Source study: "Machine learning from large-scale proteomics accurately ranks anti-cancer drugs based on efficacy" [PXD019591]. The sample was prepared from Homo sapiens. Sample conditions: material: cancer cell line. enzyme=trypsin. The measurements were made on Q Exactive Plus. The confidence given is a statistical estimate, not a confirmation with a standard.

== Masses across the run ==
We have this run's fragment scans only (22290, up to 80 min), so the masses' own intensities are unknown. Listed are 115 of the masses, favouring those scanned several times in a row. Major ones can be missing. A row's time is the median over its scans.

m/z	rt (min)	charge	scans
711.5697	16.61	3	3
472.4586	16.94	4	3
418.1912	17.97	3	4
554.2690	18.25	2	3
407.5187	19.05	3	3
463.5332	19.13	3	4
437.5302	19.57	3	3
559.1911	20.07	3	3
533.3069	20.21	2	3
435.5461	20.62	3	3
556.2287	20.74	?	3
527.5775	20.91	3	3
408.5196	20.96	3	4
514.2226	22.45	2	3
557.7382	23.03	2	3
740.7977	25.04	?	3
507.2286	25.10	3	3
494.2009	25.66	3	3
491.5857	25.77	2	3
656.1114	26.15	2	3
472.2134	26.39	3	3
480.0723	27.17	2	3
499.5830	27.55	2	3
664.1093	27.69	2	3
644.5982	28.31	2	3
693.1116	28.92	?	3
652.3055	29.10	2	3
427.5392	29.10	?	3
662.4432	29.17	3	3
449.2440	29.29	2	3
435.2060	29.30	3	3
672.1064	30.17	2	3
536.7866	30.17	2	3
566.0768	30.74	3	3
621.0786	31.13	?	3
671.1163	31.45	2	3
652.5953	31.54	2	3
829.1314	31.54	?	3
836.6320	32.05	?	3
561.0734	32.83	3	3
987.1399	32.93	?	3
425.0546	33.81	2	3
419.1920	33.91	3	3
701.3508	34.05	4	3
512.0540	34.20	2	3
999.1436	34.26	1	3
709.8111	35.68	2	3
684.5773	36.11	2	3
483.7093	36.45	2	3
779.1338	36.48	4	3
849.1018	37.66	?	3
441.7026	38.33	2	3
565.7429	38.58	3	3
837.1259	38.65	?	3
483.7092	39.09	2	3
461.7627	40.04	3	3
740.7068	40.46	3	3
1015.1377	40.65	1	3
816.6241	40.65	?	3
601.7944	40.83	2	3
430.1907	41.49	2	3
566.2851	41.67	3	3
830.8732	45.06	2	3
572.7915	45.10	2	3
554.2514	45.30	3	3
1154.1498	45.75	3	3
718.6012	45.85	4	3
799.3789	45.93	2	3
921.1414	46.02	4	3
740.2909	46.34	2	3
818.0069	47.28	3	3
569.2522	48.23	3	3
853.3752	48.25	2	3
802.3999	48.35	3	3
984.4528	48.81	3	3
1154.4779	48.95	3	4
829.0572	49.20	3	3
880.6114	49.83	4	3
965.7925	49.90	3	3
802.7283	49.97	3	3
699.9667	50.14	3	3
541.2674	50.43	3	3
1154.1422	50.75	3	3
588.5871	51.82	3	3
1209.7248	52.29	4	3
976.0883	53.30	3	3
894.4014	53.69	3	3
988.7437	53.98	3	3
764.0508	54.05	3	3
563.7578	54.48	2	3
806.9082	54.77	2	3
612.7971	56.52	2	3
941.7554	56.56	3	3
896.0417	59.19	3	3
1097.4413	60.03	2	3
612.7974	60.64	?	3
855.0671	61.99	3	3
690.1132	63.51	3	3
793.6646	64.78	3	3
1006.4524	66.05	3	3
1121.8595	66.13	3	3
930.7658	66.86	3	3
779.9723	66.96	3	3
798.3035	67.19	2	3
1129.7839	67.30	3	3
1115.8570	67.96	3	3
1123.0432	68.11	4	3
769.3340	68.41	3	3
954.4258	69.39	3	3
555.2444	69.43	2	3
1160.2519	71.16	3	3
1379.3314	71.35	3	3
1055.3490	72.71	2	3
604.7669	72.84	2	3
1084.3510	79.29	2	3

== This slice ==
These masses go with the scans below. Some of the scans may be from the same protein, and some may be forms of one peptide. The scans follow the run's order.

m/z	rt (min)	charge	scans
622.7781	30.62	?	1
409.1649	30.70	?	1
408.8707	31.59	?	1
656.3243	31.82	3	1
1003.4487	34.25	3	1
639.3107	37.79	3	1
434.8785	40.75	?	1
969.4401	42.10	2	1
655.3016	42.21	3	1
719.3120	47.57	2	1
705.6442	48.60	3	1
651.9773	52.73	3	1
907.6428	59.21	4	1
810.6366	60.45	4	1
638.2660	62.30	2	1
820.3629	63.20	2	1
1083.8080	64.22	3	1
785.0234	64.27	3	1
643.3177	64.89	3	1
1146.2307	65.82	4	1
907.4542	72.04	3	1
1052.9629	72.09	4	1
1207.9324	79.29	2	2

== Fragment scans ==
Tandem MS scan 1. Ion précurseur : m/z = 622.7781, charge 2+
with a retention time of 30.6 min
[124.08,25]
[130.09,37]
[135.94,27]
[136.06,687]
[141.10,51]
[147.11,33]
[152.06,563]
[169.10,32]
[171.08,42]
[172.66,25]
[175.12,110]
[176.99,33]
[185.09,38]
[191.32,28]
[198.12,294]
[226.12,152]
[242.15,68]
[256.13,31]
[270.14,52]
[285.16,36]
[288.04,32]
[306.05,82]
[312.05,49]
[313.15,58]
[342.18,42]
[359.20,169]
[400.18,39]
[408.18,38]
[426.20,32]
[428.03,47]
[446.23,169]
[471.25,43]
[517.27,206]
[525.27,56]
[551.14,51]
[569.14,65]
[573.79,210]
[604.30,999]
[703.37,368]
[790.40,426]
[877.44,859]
Ranking: {"TS(+79.97)VSSVSASPSR": 0.80, "T(+79.97)SVSSVSASPSR": 0.20}
From: Neurofilament heavy polypeptide (NEFH, P12036)
Peak identities, assuming the first:
  604.30 y_6
  877.44 y_9
  790.40 y_8
  703.37 y_7
  573.79 parent-H3PO4^2
  517.27 y_5
  359.20 y_3
  446.23 y_4
  175.12 y_1
  270.14 b_3-H3PO4
  171.08 b_2-H3PO4
  342.18 y_3-NH3
  185.09 int. SP
  256.13 int. ASP

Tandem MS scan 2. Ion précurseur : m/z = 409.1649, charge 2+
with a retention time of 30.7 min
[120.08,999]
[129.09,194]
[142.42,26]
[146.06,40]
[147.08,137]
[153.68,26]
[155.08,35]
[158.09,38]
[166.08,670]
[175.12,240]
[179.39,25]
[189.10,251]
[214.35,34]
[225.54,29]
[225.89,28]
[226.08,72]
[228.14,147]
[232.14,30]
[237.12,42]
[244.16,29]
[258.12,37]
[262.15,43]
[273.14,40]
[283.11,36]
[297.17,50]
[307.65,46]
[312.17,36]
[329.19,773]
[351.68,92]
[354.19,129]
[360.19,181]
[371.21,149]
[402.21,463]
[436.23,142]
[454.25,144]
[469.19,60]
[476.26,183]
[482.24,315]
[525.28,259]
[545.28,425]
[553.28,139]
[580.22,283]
Ranking: {"SSS(+79.97)FPGR": 0.90}
From: Histone-lysine N-methyltransferase 2D (KMT2D, O14686)
Peak identities:
  120.08 imm F
  329.19 y_3
  545.28 y_5-H3PO4
  175.12 y_1
  476.26 y_4
  147.08 a_2
  273.14 y_5-H3PO4^2
  158.09 y_1-NH3
  312.17 y_3-NH3
  155.08 int. PG
  232.14 y_2

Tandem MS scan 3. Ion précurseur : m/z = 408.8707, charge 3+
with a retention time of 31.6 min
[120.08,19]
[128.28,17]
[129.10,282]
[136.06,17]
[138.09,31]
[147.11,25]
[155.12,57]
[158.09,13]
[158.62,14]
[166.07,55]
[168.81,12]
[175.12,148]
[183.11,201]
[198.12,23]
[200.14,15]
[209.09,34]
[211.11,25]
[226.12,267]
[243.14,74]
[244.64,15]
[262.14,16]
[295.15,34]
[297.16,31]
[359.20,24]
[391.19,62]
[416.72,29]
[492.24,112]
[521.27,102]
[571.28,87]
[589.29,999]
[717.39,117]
Ranking: {"LS(+79.97)INKPTSER": 0.99}
From: Kinetochore protein NDC80 homolog (NDC80, O14777)
Peak identities:
  589.29 y_5
  183.11 b_2-H3PO4
  175.12 y_1
  717.39 y_6
  492.24 y_4
  571.28 y_5-H2O
  243.14 int. NK
  391.19 y_3
  295.15 y_5^2
  359.20 y_6^2
  158.09 y_1-NH3

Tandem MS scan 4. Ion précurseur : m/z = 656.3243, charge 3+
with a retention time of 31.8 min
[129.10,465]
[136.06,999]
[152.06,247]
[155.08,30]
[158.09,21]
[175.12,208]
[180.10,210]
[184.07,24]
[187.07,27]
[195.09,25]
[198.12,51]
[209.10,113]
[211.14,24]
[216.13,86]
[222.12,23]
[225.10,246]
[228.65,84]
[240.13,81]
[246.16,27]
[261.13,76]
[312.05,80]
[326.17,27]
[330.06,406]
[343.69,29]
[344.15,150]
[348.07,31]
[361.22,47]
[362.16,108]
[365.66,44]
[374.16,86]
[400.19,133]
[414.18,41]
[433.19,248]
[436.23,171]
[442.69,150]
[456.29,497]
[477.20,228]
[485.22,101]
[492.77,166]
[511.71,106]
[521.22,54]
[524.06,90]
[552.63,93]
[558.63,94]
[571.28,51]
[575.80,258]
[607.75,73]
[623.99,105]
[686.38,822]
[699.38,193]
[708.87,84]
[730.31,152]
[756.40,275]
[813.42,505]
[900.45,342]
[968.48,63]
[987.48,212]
Ranking: {"KQQSIAGS(+79.97)ADSKPIDVSR": 0.40, "KQQSIAGSADS(+79.97)KPIDVSR": 0.35, "KQQS(+79.97)IAGSADSKPIDVSR": 0.15}
From: Aminoacyl tRNA synthase complex-interacting multifunctional protein 1 (AIMP1, Q12904)
Peak identities, assuming the first:
  686.38 y_6
  175.12 y_1
  699.38 y_14-H3PO4^2
  240.13 b_2-NH3
  968.48 b_10-H3PO4
  361.22 y_3
  343.69 y_6^2
  158.09 y_1-NH3

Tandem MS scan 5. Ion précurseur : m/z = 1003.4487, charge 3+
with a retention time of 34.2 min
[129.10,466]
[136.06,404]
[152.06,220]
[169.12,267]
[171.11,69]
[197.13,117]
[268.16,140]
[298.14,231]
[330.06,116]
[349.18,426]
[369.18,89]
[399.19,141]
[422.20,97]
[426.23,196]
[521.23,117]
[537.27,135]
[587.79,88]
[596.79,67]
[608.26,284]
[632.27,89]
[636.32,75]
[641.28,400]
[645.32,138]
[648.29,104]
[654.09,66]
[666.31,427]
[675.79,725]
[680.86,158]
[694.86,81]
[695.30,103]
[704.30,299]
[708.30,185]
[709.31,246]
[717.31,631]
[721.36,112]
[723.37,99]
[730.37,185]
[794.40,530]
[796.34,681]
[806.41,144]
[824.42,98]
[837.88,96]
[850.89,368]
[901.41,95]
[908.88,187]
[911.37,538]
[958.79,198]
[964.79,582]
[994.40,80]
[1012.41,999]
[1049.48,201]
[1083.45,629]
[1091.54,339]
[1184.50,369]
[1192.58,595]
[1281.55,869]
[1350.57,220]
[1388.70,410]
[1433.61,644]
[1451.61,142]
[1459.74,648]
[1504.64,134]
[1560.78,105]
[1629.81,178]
Ranking: {"(-17.03)-QEKPAEKPAETPVATS(+79.97)PTATDSTSGDSSR": 0.98}
From: UV excision repair protein RAD23 homolog B (RAD23B, P54727)
Peak identities:
  1012.41 y_10
  1281.55 y_13
  675.79 y_14-H3PO4^2
  796.34 y_8
  1459.74 b_14
  1083.45 y_11
  1192.58 b_11
  911.37 y_9
  794.40 b_7
  666.31 b_6
  349.18 y_3
  1388.70 b_13
  641.28 y_13^2
  1184.50 y_12
  1091.54 b_10
  608.26 y_6
  709.31 y_7
  298.14 int. PAE
  1350.57 y_14-H3PO4
  1049.48 b_20^2
  426.23 int. EKPA
  908.88 y_18^2
  730.37 b_14^2
  1629.81 b_16-H3PO4
  1451.61 y_15-H3PO4
  399.19 int. PAET
  645.32 b_12^2
  537.27 b_5
  521.23 y_5
  197.13 int. PV
  721.36 b_14-H2O^2
  1560.78 b_15
  648.29 b_6-H2O
  369.18 b_3
  632.27 y_13-H2O^2
  587.79 b_11-H2O^2
  694.86 b_13^2
  994.40 y_10-H2O
  636.32 b_12-H2O^2
  171.11 int. VA
  596.79 b_11^2

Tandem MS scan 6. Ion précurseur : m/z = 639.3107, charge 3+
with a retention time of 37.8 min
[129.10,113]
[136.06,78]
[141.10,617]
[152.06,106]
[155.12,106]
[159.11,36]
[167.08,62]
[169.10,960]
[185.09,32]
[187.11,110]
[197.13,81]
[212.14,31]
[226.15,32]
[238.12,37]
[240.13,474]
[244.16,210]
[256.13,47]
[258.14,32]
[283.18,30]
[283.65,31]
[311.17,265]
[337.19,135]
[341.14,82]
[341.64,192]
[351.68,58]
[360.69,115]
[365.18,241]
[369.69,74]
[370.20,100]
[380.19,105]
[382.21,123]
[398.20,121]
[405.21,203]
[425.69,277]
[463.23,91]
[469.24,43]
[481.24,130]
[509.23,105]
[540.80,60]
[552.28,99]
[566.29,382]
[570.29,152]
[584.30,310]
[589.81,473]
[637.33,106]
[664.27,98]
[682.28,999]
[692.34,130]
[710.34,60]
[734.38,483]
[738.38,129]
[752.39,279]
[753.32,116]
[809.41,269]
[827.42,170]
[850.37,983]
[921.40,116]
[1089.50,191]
Ranking: {"VSAPVNSTAPAAPAPSSS(+79.97)PK": 0.70, "VSAPVNSTAPAAPAPSS(+79.97)SPK": 0.15}
From: Zinc finger protein 592 (ZNF592, Q92610)
Peak identities, assuming the first:
  682.28 y_6
  850.37 y_8
  169.10 b_2-H2O
  240.13 b_3-H2O
  584.30 y_6-H3PO4
  752.39 y_8-H3PO4
  425.69 y_8^2
  809.41 b_9-H2O
  311.17 int. PVN
  244.16 y_2
  341.64 y_6^2
  1089.50 y_11
  827.42 b_9
  570.29 int. PVNSTA
  337.19 b_4-H2O
  738.38 b_8-H2O
  382.21 int. APVN
  398.20 int. PVNS
  921.40 y_9
  753.32 y_7
  129.10 y_1-H2O
  187.11 b_2
  637.33 b_7-H2O
  664.27 y_6-H2O
  197.13 int. PV
  167.08 int. PS-H2O
  256.13 int. SAP
  238.12 int. SAP-H2O
  159.11 a_2
  258.14 b_3
  226.15 y_2-H2O
  185.09 int. PS

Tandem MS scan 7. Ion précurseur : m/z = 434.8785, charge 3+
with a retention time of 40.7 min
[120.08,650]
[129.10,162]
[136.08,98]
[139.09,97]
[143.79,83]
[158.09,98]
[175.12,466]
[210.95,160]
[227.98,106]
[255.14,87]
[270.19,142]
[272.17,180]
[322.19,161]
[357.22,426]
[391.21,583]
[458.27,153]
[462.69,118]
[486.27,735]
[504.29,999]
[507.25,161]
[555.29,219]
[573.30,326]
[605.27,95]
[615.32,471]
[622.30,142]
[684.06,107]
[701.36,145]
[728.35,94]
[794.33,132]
Ranking: {"RLSESQLS(+79.97)FR": 0.99}
From: RNA-binding protein 14 (RBM14, Q96PK6)
Peak identities:
  504.29 y_4-H3PO4
  486.27 b_4
  120.08 imm F
  391.21 y_3-H3PO4
  175.12 y_1
  357.22 b_3
  573.30 b_5
  555.29 b_5-H2O
  322.19 y_2
  458.27 a_4
  701.36 b_6
  270.19 b_2
  158.09 y_1-NH3

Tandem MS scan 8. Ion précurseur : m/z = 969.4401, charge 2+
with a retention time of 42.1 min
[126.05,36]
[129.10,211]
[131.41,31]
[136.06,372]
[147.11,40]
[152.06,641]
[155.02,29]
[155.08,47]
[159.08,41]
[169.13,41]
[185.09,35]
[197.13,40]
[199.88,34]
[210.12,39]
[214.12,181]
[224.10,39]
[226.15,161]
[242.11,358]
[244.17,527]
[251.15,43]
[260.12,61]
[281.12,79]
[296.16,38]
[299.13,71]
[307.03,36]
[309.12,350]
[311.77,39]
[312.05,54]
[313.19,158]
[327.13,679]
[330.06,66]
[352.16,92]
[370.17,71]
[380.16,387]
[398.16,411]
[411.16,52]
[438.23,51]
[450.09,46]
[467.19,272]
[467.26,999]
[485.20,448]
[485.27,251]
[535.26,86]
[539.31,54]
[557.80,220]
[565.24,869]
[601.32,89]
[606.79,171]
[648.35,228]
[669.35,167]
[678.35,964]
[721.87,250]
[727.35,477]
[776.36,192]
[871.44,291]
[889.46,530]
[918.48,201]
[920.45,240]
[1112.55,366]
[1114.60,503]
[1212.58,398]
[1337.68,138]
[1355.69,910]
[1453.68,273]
Ranking: {"(-17.03)-QNTASPGSPVNSHLPGS(+79.97)PK": 0.99}
From: PH and SEC7 domain-containing protein 4 (PSD4, Q8NDX1)
Peak identities:
  467.26 y_5-H3PO4
  678.35 y_14-H3PO4^2
  565.24 y_5
  327.13 b_3
  244.17 y_2
  1114.60 y_11-H3PO4
  727.35 y_14^2
  485.20 b_5
  398.16 b_4
  1212.58 y_11
  380.16 b_4-H2O
  242.11 int. SPG
  309.12 b_3-H2O
  1453.68 y_14
  467.19 b_5-H2O
  721.87 y_15-H3PO4^2
  920.45 parent-H3PO4^2
  648.35 int. PVNSHL
  557.80 y_11-H3PO4^2
  129.10 y_1-H2O
  918.48 y_9-H3PO4
  214.12 int. VN
  606.79 y_11^2
  226.15 y_2-H2O
  313.19 y_3-H3PO4
  601.32 y_12-H3PO4^2
  535.26 int. PVNSH
  370.17 a_4
  299.13 a_3
  260.12 int. TAS
  411.16 y_3
  438.23 int. PGSPV
  155.08 int. PG
  251.15 int. HL
  169.13 int. PV-CO
  159.08 int. AS
  197.13 int. PV
  147.11 y_1
  224.10 int. SPG-H2O
  185.09 int. SP

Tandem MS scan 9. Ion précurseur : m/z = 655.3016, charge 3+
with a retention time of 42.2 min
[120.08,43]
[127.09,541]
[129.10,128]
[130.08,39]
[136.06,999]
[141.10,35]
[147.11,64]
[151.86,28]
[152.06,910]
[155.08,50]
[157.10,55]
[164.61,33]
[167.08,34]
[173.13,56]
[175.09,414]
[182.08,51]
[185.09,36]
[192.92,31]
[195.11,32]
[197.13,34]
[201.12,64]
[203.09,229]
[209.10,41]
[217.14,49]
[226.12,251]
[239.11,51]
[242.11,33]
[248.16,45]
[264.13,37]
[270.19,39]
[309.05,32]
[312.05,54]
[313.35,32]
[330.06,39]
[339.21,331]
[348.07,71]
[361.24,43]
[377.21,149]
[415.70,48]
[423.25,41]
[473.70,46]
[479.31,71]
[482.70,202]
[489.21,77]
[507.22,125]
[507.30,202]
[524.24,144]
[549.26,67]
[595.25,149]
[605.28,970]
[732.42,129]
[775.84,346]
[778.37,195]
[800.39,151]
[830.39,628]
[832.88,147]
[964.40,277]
Ranking: {"RLS(+79.97)PAPQLGPSSDAHTSY": 0.90}
From: SUN domain-containing protein 2 (SUN2, Q9UH99)
Peak identities:
  605.28 b_5
  830.39 b_7
  127.09 b_2-NH3^2
  339.21 b_3-H3PO4
  964.40 y_9
  226.12 int. PQ
  482.70 y_9^2
  507.30 b_5-H3PO4
  595.25 int. PSSDAH
  732.42 b_7-H3PO4
  507.22 y_4
  489.21 y_4-H2O
  157.10 int. PS-CO
  239.11 int. HT
  182.08 y_1
  155.08 int. GP
  415.70 b_7^2
  473.70 y_9-H2O^2
  423.25 b_8-H3PO4^2
  209.10 int. AH
  270.19 b_2
  185.09 int. PS
  167.08 int. PS-H2O
  242.11 int. GPS

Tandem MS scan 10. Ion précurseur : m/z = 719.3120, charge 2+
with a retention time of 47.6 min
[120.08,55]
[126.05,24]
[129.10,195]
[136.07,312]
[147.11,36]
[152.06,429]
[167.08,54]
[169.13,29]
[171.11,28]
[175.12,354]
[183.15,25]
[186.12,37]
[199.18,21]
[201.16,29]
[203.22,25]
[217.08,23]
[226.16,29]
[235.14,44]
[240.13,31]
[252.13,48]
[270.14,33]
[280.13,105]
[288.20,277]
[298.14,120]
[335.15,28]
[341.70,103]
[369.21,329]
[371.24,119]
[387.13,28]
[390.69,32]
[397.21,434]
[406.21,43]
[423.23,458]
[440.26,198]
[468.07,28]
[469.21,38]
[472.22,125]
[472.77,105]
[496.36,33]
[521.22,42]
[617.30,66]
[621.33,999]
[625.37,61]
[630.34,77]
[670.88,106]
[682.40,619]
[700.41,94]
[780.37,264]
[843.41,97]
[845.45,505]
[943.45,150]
Ranking: {"(-17.03)-QSVVYGGKS(+79.97)T(+79.97)IR": 0.55, "(-17.03)-QSVVY(+79.97)GGKST(+79.97)IR": 0.40}
From: U4/U6 small nuclear ribonucleoprotein Prp31 (PRPF31, Q8WWY3)
Peak identities, assuming the first:
  397.21 b_4
  175.12 y_1
  369.21 a_4
  288.20 y_2
  780.37 y_7-H3PO4
  472.22 y_8-H3PO4^2
  298.14 b_3
  371.24 y_3-H3PO4
  280.13 b_3-H2O
  406.21 int. YGGK
  521.22 y_8^2
  469.21 y_3
  270.14 a_3
  390.69 y_7-H3PO4^2

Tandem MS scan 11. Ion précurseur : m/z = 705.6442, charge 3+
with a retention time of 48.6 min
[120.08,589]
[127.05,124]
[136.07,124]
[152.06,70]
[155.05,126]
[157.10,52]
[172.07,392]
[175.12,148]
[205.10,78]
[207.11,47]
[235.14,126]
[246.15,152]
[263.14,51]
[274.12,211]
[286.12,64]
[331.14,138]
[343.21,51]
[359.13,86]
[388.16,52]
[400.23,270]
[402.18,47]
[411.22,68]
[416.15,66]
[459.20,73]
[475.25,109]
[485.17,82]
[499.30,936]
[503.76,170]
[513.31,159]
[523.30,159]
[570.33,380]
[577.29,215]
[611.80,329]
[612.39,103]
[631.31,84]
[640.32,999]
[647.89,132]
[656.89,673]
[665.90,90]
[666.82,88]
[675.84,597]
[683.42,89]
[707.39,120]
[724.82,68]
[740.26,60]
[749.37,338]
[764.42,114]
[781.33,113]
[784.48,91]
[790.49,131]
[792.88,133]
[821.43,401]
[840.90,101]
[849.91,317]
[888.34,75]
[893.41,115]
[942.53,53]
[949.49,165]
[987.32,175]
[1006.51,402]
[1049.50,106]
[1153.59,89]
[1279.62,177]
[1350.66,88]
Ranking: {"GNFGGSFAGS(+79.97)FGGAGGHAPGVAR": 0.99}
From: Heterogeneous nuclear ribonucleoprotein M (HNRNPM, P52272)
Peak identities:
  640.32 y_15-H3PO4^2
  499.30 y_5
  675.84 y_16-H3PO4^2
  120.08 imm F
  1006.51 y_12
  821.43 y_9
  172.07 b_2
  570.33 y_6
  749.37 y_17-H3PO4^2
  611.80 y_14-H3PO4^2
  849.91 y_20-H3PO4^2
  577.29 y_13^2
  1279.62 y_15-H3PO4
  503.76 y_12^2
  949.49 y_11
  175.12 y_1
  792.88 y_18-H3PO4^2
  155.05 b_2-NH3
  707.39 y_7
  764.42 y_8
  475.25 y_11^2
  1153.59 y_13
  1350.66 y_16-H3PO4
  359.13 b_4-NH3
  205.10 int. FG
  411.22 y_9^2
  724.82 y_16^2
  416.15 b_5-NH3

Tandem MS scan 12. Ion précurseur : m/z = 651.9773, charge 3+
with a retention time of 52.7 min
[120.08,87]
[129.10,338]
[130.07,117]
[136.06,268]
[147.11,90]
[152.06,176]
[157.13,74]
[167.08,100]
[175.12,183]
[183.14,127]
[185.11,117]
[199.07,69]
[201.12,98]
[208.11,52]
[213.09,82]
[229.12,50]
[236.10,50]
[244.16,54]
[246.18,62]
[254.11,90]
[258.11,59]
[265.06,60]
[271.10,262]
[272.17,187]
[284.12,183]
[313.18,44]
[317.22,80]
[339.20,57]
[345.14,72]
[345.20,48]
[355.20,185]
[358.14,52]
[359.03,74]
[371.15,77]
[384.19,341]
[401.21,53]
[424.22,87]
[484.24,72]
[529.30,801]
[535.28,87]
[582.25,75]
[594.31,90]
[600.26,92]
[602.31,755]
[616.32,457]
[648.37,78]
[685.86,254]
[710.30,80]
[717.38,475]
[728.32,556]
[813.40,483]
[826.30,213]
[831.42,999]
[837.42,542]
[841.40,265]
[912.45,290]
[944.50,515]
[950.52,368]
Ranking: {"S(+79.97)NSLSEQLAINTSPDAVK": 0.75, "SNS(+79.97)LSEQLAINTSPDAVK": 0.15, "SNSLS(+79.97)EQLAINTSPDAVK": 0.05}
From: FK506-binding protein 15 (FKBP15, Q5T1M5)
Peak identities, assuming the first:
  831.42 y_8
  529.30 y_5
  728.32 b_7-H3PO4
  944.50 y_9
  813.40 y_8-H2O
  717.38 y_7
  616.32 y_6
  384.19 b_4-H3PO4
  129.10 y_1-H2O
  912.45 b_9-H3PO4
  841.40 b_8-H3PO4
  271.10 b_3-H3PO4
  826.30 b_7
  284.12 int. PDA
  201.12 int. SL
  600.26 b_6-H3PO4
  147.11 y_1
  213.09 int. PD
  317.22 y_3
  371.15 int. SPDA
  345.14 int. SEQ
  246.18 y_2
  258.11 int. EQ
  313.18 int. QLA

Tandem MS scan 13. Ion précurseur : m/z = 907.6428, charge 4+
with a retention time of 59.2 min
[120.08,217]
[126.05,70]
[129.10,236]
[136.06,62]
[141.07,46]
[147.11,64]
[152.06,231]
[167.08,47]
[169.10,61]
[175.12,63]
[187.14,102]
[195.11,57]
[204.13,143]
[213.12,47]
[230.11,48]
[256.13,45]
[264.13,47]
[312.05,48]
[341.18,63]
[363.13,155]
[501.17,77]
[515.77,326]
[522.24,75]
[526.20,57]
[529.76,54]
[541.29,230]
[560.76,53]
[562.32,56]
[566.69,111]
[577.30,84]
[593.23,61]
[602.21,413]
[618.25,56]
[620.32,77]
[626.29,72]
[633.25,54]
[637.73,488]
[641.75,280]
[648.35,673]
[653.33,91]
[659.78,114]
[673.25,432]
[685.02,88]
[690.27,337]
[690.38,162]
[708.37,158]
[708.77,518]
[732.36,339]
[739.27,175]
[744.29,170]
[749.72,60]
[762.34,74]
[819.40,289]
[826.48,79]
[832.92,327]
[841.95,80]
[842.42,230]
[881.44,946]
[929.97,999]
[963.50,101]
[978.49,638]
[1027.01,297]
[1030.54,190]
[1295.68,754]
Ranking: {"AS(+79.97)PDSSSC(+57.02)GERS(+79.97)PPPPPPPPSDEALLHC(+57.02)VLEGK": 0.30, "ASPDSS(+79.97)SC(+57.02)GERS(+79.97)PPPPPPPPSDEALLHC(+57.02)VLEGK": 0.10, "ASPDS(+79.97)SSC(+57.02)GERS(+79.97)PPPPPPPPSDEALLHC(+57.02)VLEGK": 0.10, "ASPDSSS(+79.97)C(+57.02)GERS(+79.97)PPPPPPPPSDEALLHC(+57.02)VLEGK": 0.10}
From: Leucine zipper putative tumor suppressor 2 (LZTS2, Q9BRK4), if the peptide is right
Peak identities, assuming the first:
  929.97 y_17^2
  881.44 y_16^2
  978.49 y_18^2
  832.92 y_15^2
  1027.01 y_19^2
  129.10 y_1-H2O
  842.42 y_7
  739.27 b_14-H3PO4^2
  204.13 y_2
  685.02 y_19^3
  620.32 y_17^3
  147.11 y_1
  749.72 y_21^3
  141.07 b_2-H3PO4

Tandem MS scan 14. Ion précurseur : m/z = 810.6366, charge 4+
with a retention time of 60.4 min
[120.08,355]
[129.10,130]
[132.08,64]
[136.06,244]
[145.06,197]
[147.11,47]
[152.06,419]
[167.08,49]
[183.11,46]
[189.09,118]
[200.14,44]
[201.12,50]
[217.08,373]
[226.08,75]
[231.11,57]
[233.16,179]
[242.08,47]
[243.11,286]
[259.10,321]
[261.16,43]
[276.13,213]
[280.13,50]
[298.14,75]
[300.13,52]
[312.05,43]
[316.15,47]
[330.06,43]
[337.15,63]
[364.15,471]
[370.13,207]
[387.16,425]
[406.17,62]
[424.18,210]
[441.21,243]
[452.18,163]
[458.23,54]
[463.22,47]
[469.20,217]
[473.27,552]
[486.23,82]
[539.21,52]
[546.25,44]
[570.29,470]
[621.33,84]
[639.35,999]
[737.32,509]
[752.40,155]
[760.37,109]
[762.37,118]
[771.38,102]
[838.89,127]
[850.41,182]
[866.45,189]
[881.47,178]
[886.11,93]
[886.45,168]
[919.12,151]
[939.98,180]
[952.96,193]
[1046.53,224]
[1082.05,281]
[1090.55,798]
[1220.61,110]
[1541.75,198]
Ranking: {"SGNQVSEFISNTFLDKQHEVEIPS(+79.97)PTQK": 0.90}
From: Isoform 5 of 3',5'-cyclic-AMP phosphodiesterase 4D (PDE4D, Q08499-6) (or a close relative)
Peak identities:
  639.35 y_6-H3PO4
  1090.55 y_19-H3PO4^2
  473.27 y_4
  737.32 y_6
  364.15 int. SEF
  387.16 b_4
  217.08 int. SE
  120.08 imm F
  259.10 b_3
  243.11 int. NQ
  469.20 b_5-NH3
  370.13 b_4-NH3
  145.06 b_2
  850.41 y_7
  233.16 int. FI-CO
  881.47 y_8-H3PO4
  129.10 y_1-H2O
  189.09 int. SE-CO
  1220.61 y_21-H3PO4^2
  486.23 b_5
  298.14 int. VSE-H2O
  231.11 a_3
  458.23 a_5
  300.13 int. GNQ
  201.12 int. IS
  316.15 int. VSE
  147.11 y_1
  463.22 int. VSEF
  242.08 b_3-NH3
  183.11 int. IS-H2O
  261.16 int. FI

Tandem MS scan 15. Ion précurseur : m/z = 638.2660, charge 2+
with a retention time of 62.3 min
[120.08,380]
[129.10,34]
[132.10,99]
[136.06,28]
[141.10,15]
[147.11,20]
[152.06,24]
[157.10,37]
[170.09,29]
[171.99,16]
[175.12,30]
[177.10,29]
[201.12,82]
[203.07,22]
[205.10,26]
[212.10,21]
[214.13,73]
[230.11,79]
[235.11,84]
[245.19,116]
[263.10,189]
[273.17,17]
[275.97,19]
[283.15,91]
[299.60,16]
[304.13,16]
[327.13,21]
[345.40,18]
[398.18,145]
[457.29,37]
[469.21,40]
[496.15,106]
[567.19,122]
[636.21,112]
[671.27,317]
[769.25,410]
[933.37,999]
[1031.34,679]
Ranking: {"RGS(+79.97)DASDFDLL": 0.99}
From: Microtubule-actin cross-linking factor 1, isoforms 1/2/3/4/5 (MACF1, Q9UPN3)
Peak identities:
  933.37 b_9-H3PO4
  1031.34 b_9
  769.25 b_7
  120.08 imm F
  671.27 b_7-H3PO4
  263.10 int. DF
  398.18 b_4-H3PO4
  567.19 b_5
  245.19 y_2
  636.21 b_6-H2O
  496.15 b_4
  132.10 y_1
  283.15 b_3-H3PO4
  235.11 int. DF-CO
  214.13 b_2
  469.21 b_5-H3PO4
  203.07 int. SD

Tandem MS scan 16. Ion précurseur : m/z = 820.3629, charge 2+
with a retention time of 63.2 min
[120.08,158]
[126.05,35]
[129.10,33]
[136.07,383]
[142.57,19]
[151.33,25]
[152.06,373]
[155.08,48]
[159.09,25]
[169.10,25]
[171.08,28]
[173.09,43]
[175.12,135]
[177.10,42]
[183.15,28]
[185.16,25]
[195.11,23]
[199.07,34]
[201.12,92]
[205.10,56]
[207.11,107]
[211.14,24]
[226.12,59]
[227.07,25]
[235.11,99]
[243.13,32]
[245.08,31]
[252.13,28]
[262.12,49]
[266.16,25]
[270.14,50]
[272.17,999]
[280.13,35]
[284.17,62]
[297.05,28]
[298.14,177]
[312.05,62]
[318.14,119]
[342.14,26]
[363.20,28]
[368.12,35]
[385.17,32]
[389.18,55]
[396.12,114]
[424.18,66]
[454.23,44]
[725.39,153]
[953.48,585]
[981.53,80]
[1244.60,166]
Ranking: {"S(+79.97)EVSGFPMPQLDPR": 0.99}
From: Bystin (BYSL, Q13895)
Peak identities:
  272.17 y_2
  953.48 y_8
  298.14 b_3-H3PO4
  1244.60 y_11
  120.08 imm F
  725.39 y_6
  175.12 y_1
  396.12 b_3
  226.12 int. PQ
  205.10 int. GF
  389.18 int. SGFP
  454.23 int. PQLD
  177.10 int. GF-CO
  368.12 a_3
  199.07 b_2-H3PO4
  385.17 b_4-H3PO4
  297.05 b_2

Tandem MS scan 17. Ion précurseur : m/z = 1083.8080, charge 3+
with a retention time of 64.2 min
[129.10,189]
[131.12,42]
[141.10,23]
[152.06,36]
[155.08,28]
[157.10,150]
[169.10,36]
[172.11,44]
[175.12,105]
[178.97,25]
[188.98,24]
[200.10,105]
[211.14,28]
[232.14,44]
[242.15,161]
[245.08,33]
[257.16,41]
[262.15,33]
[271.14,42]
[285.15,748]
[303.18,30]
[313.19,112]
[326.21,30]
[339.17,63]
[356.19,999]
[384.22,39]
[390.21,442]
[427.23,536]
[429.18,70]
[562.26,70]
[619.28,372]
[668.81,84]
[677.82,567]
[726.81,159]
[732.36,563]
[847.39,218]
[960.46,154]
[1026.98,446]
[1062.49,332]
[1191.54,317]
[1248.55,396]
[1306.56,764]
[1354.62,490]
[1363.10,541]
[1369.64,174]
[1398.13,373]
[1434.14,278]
Ranking: no reliable match

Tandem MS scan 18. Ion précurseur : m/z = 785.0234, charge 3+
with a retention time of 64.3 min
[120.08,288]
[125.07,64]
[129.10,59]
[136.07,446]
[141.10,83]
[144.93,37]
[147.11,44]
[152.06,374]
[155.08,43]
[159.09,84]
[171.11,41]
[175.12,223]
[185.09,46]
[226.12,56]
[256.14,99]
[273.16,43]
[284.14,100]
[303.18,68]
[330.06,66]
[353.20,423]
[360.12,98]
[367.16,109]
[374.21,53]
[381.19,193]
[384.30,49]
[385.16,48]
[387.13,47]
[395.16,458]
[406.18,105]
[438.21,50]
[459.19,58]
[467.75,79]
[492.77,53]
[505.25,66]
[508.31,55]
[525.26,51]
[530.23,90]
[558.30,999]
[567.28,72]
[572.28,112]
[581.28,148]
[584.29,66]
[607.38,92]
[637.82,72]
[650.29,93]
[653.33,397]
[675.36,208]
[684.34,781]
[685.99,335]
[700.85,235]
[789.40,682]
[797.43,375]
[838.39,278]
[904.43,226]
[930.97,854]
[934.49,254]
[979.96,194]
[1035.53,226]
Ranking: {"(-17.03)-QDAPPWGSGVELTHLGS(+79.97)PSAQR": 0.90}
From: PH and SEC7 domain-containing protein 4 (PSD4, Q8NDX1)
Peak identities:
  558.30 y_5
  930.97 y_18-H3PO4^2
  684.34 y_7-H3PO4
  789.40 y_16-H3PO4^2
  395.16 b_4
  797.43 y_8-H3PO4
  685.99 y_19^3
  838.39 y_16^2
  934.49 y_9-H3PO4
  1035.53 y_10-H3PO4
  175.12 y_1
  979.96 y_18^2
  381.19 int. PPW
  367.16 a_4
  284.14 int. PW
  256.14 int. PW-CO
  159.09 imm W
  467.75 y_9-H3PO4^2
  303.18 y_2
  584.29 int. PWGSGV
  374.21 y_3
  438.21 int. PPWG
  185.09 int. PS
  171.11 int. LG

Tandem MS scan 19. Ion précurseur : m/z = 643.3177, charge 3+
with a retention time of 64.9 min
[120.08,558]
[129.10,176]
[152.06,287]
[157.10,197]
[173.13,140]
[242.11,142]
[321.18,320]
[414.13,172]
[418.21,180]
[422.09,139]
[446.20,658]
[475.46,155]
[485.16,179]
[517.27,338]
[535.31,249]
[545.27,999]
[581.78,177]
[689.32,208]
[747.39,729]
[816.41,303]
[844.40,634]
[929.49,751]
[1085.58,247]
Ranking: {"PSGGFVISGVLS(+79.97)PDTISSK": 0.95}
From: Centromere protein C (CENPC, Q03188)
Peak identities:
  545.27 b_6
  929.49 y_9-H3PO4
  747.39 y_7
  446.20 b_5
  120.08 imm F
  517.27 a_6
  321.18 y_3
  816.41 y_8-H3PO4
  535.31 y_5
  1085.58 y_11-H3PO4
  157.10 a_2
  129.10 y_1-H2O
  242.11 b_3

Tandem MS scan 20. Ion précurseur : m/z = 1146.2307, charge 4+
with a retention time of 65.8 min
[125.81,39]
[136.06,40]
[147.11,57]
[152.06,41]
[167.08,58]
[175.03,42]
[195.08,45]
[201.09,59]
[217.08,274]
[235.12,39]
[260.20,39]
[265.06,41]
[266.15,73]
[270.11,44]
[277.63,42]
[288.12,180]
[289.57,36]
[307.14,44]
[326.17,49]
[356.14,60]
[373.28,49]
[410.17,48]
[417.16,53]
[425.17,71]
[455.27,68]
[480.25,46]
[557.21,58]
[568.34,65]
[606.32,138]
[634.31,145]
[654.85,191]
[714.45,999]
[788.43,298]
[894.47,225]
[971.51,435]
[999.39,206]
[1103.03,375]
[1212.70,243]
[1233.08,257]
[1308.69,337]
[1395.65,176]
Ranking: no confident match

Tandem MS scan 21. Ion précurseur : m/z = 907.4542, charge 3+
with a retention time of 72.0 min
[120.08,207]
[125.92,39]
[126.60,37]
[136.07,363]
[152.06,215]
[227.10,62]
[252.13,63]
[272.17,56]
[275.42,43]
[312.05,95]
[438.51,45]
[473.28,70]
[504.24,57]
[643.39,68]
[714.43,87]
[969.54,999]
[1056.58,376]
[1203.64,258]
Ranking: {"FSSLS(+79.97)PPPPPPGLYFSPSAAAVAAVGR": 0.55, "FSSLSPPPPPPGLY(+79.97)FSPSAAAVAAVGR": 0.15, "FS(+79.97)SLSPPPPPPGLYFSPSAAAVAAVGR": 0.10, "FSS(+79.97)LSPPPPPPGLYFSPSAAAVAAVGR": 0.10}
From: Homeobox protein Nkx-6.1 (NKX6-1, P78426)
Peak identities, assuming the first:
  969.54 y_11
  1056.58 y_12
  136.07 imm Y
  1203.64 y_13
  120.08 imm F
  714.43 y_8
  473.28 y_5
  643.39 y_7
  252.13 int. PPG
  504.24 b_5-H3PO4

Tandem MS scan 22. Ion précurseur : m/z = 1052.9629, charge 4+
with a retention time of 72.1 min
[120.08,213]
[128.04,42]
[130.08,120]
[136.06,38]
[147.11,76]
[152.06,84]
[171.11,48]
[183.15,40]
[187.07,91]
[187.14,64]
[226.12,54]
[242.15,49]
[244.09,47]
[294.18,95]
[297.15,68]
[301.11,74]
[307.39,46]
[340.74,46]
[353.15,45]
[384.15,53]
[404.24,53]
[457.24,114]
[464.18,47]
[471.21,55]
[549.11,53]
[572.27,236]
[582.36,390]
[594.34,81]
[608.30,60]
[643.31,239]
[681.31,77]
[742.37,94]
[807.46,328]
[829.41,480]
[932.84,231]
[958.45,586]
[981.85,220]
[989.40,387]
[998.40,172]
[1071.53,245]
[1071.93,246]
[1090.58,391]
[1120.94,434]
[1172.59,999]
Ranking: {"DQGSRHDSEQDNS(+79.97)DNNTIFVQGLGENVTIESVADYFK": 0.35, "DQGSRHDS(+79.97)EQDNSDNNTIFVQGLGENVTIESVADYFK": 0.25, "DQGS(+79.97)RHDSEQDNSDNNTIFVQGLGENVTIESVADYFK": 0.20, "DQGSRHDSEQDNSDNNT(+79.97)IFVQGLGENVTIESVADYFK": 0.10}
From: RNA-binding protein FUS (FUS, P35637)
Peak identities, assuming the first:
  1172.59 y_10
  958.45 y_8
  829.41 y_7
  1071.93 b_19-H3PO4^2
  1071.53 y_9
  643.31 y_5
  572.27 y_4
  981.85 b_17-H2O^2
  120.08 imm F
  998.40 b_18-H3PO4^2
  457.24 y_3
  294.18 y_2
  742.37 y_6
  187.07 int. GE
  681.31 b_6
  147.11 y_1
  301.11 b_3
  471.21 y_8-NH3^2
  171.11 int. GL
  244.09 b_2

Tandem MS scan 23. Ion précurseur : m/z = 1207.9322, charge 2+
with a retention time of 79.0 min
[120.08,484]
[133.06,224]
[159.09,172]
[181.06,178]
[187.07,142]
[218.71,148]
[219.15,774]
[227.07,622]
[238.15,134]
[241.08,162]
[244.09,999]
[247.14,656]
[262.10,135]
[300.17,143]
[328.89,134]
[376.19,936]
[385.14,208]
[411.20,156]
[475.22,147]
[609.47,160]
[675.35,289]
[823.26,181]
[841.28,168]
Ranking: {"FVEWLQNAEEES(+79.97)ES(+79.97)EGEEN": 0.90}
From: eIF5-mimic protein 1 (BZW2, Q9Y6E2)
Peak identities:
  244.09 y_2-H2O
  376.19 b_3
  219.15 a_2
  247.14 b_2
  120.08 imm F
  675.35 b_5
  133.06 y_1
  159.09 imm W
  300.17 int. WL
  187.07 int. EG
  262.10 y_2

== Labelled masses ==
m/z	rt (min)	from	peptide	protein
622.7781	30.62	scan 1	TS(+79.97)VSSVSASPSR (site uncertain)	NEFH
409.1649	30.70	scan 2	SSS(+79.97)FPGR	KMT2D
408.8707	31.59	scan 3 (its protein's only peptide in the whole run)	LS(+79.97)INKPTSER	NDC80 (rests on one peptide)
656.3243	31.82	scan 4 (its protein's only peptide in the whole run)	KQQSIAGS(+79.97)ADSKPIDVSR (site uncertain)	AIMP1 (rests on one peptide)
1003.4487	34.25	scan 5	(-17.03)-QEKPAEKPAETPVATS(+79.97)PTATDSTSGDSSR	RAD23B
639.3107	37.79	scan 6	VSAPVNSTAPAAPAPSSS(+79.97)PK (site uncertain)	ZNF592
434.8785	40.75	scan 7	RLSESQLS(+79.97)FR	RBM14
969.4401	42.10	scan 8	(-17.03)-QNTASPGSPVNSHLPGS(+79.97)PK	PSD4
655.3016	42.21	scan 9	RLS(+79.97)PAPQLGPSSDAHTSY	SUN2
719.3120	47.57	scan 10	(-17.03)-QSVVYGGKS(+79.97)T(+79.97)IR (site uncertain)	PRPF31
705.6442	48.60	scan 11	GNFGGSFAGS(+79.97)FGGAGGHAPGVAR	HNRNPM
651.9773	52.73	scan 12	S(+79.97)NSLSEQLAINTSPDAVK (site uncertain)	FKBP15
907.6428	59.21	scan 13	AS(+79.97)PDSSSC(+57.02)GERS(+79.97)PPPPPPPPSDEALLHC(+57.02)VLEGK (only a guess)	LZTS2, if the peptide is right
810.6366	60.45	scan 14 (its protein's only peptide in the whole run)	SGNQVSEFISNTFLDKQHEVEIPS(+79.97)PTQK	PDE4D (or a close relative) (rests on one peptide)
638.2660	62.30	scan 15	RGS(+79.97)DASDFDLL	MACF1
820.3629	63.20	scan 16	S(+79.97)EVSGFPMPQLDPR	BYSL
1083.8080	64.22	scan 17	unlabelled	-
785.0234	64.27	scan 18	(-17.03)-QDAPPWGSGVELTHLGS(+79.97)PSAQR	PSD4
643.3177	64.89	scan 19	PSGGFVISGVLS(+79.97)PDTISSK	CENPC
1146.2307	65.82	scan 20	unlabelled	-
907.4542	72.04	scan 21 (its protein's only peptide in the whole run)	FSSLS(+79.97)PPPPPPGLYFSPSAAAVAAVGR (site uncertain)	NKX6-1 (rests on one peptide)
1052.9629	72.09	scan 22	DQGSRHDSEQDNS(+79.97)DNNTIFVQGLGENVTIESVADYFK (site uncertain)	FUS
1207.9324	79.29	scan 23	FVEWLQNAEEES(+79.97)ES(+79.97)EGEEN	BZW2

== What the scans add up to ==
- Scans 8 and 18: 2 peptides of PH and SEC7 domain-containing protein 4 (PSD4, Q8NDX1). These scans cover residues 102-123 and 127-145 of its 1056 residues.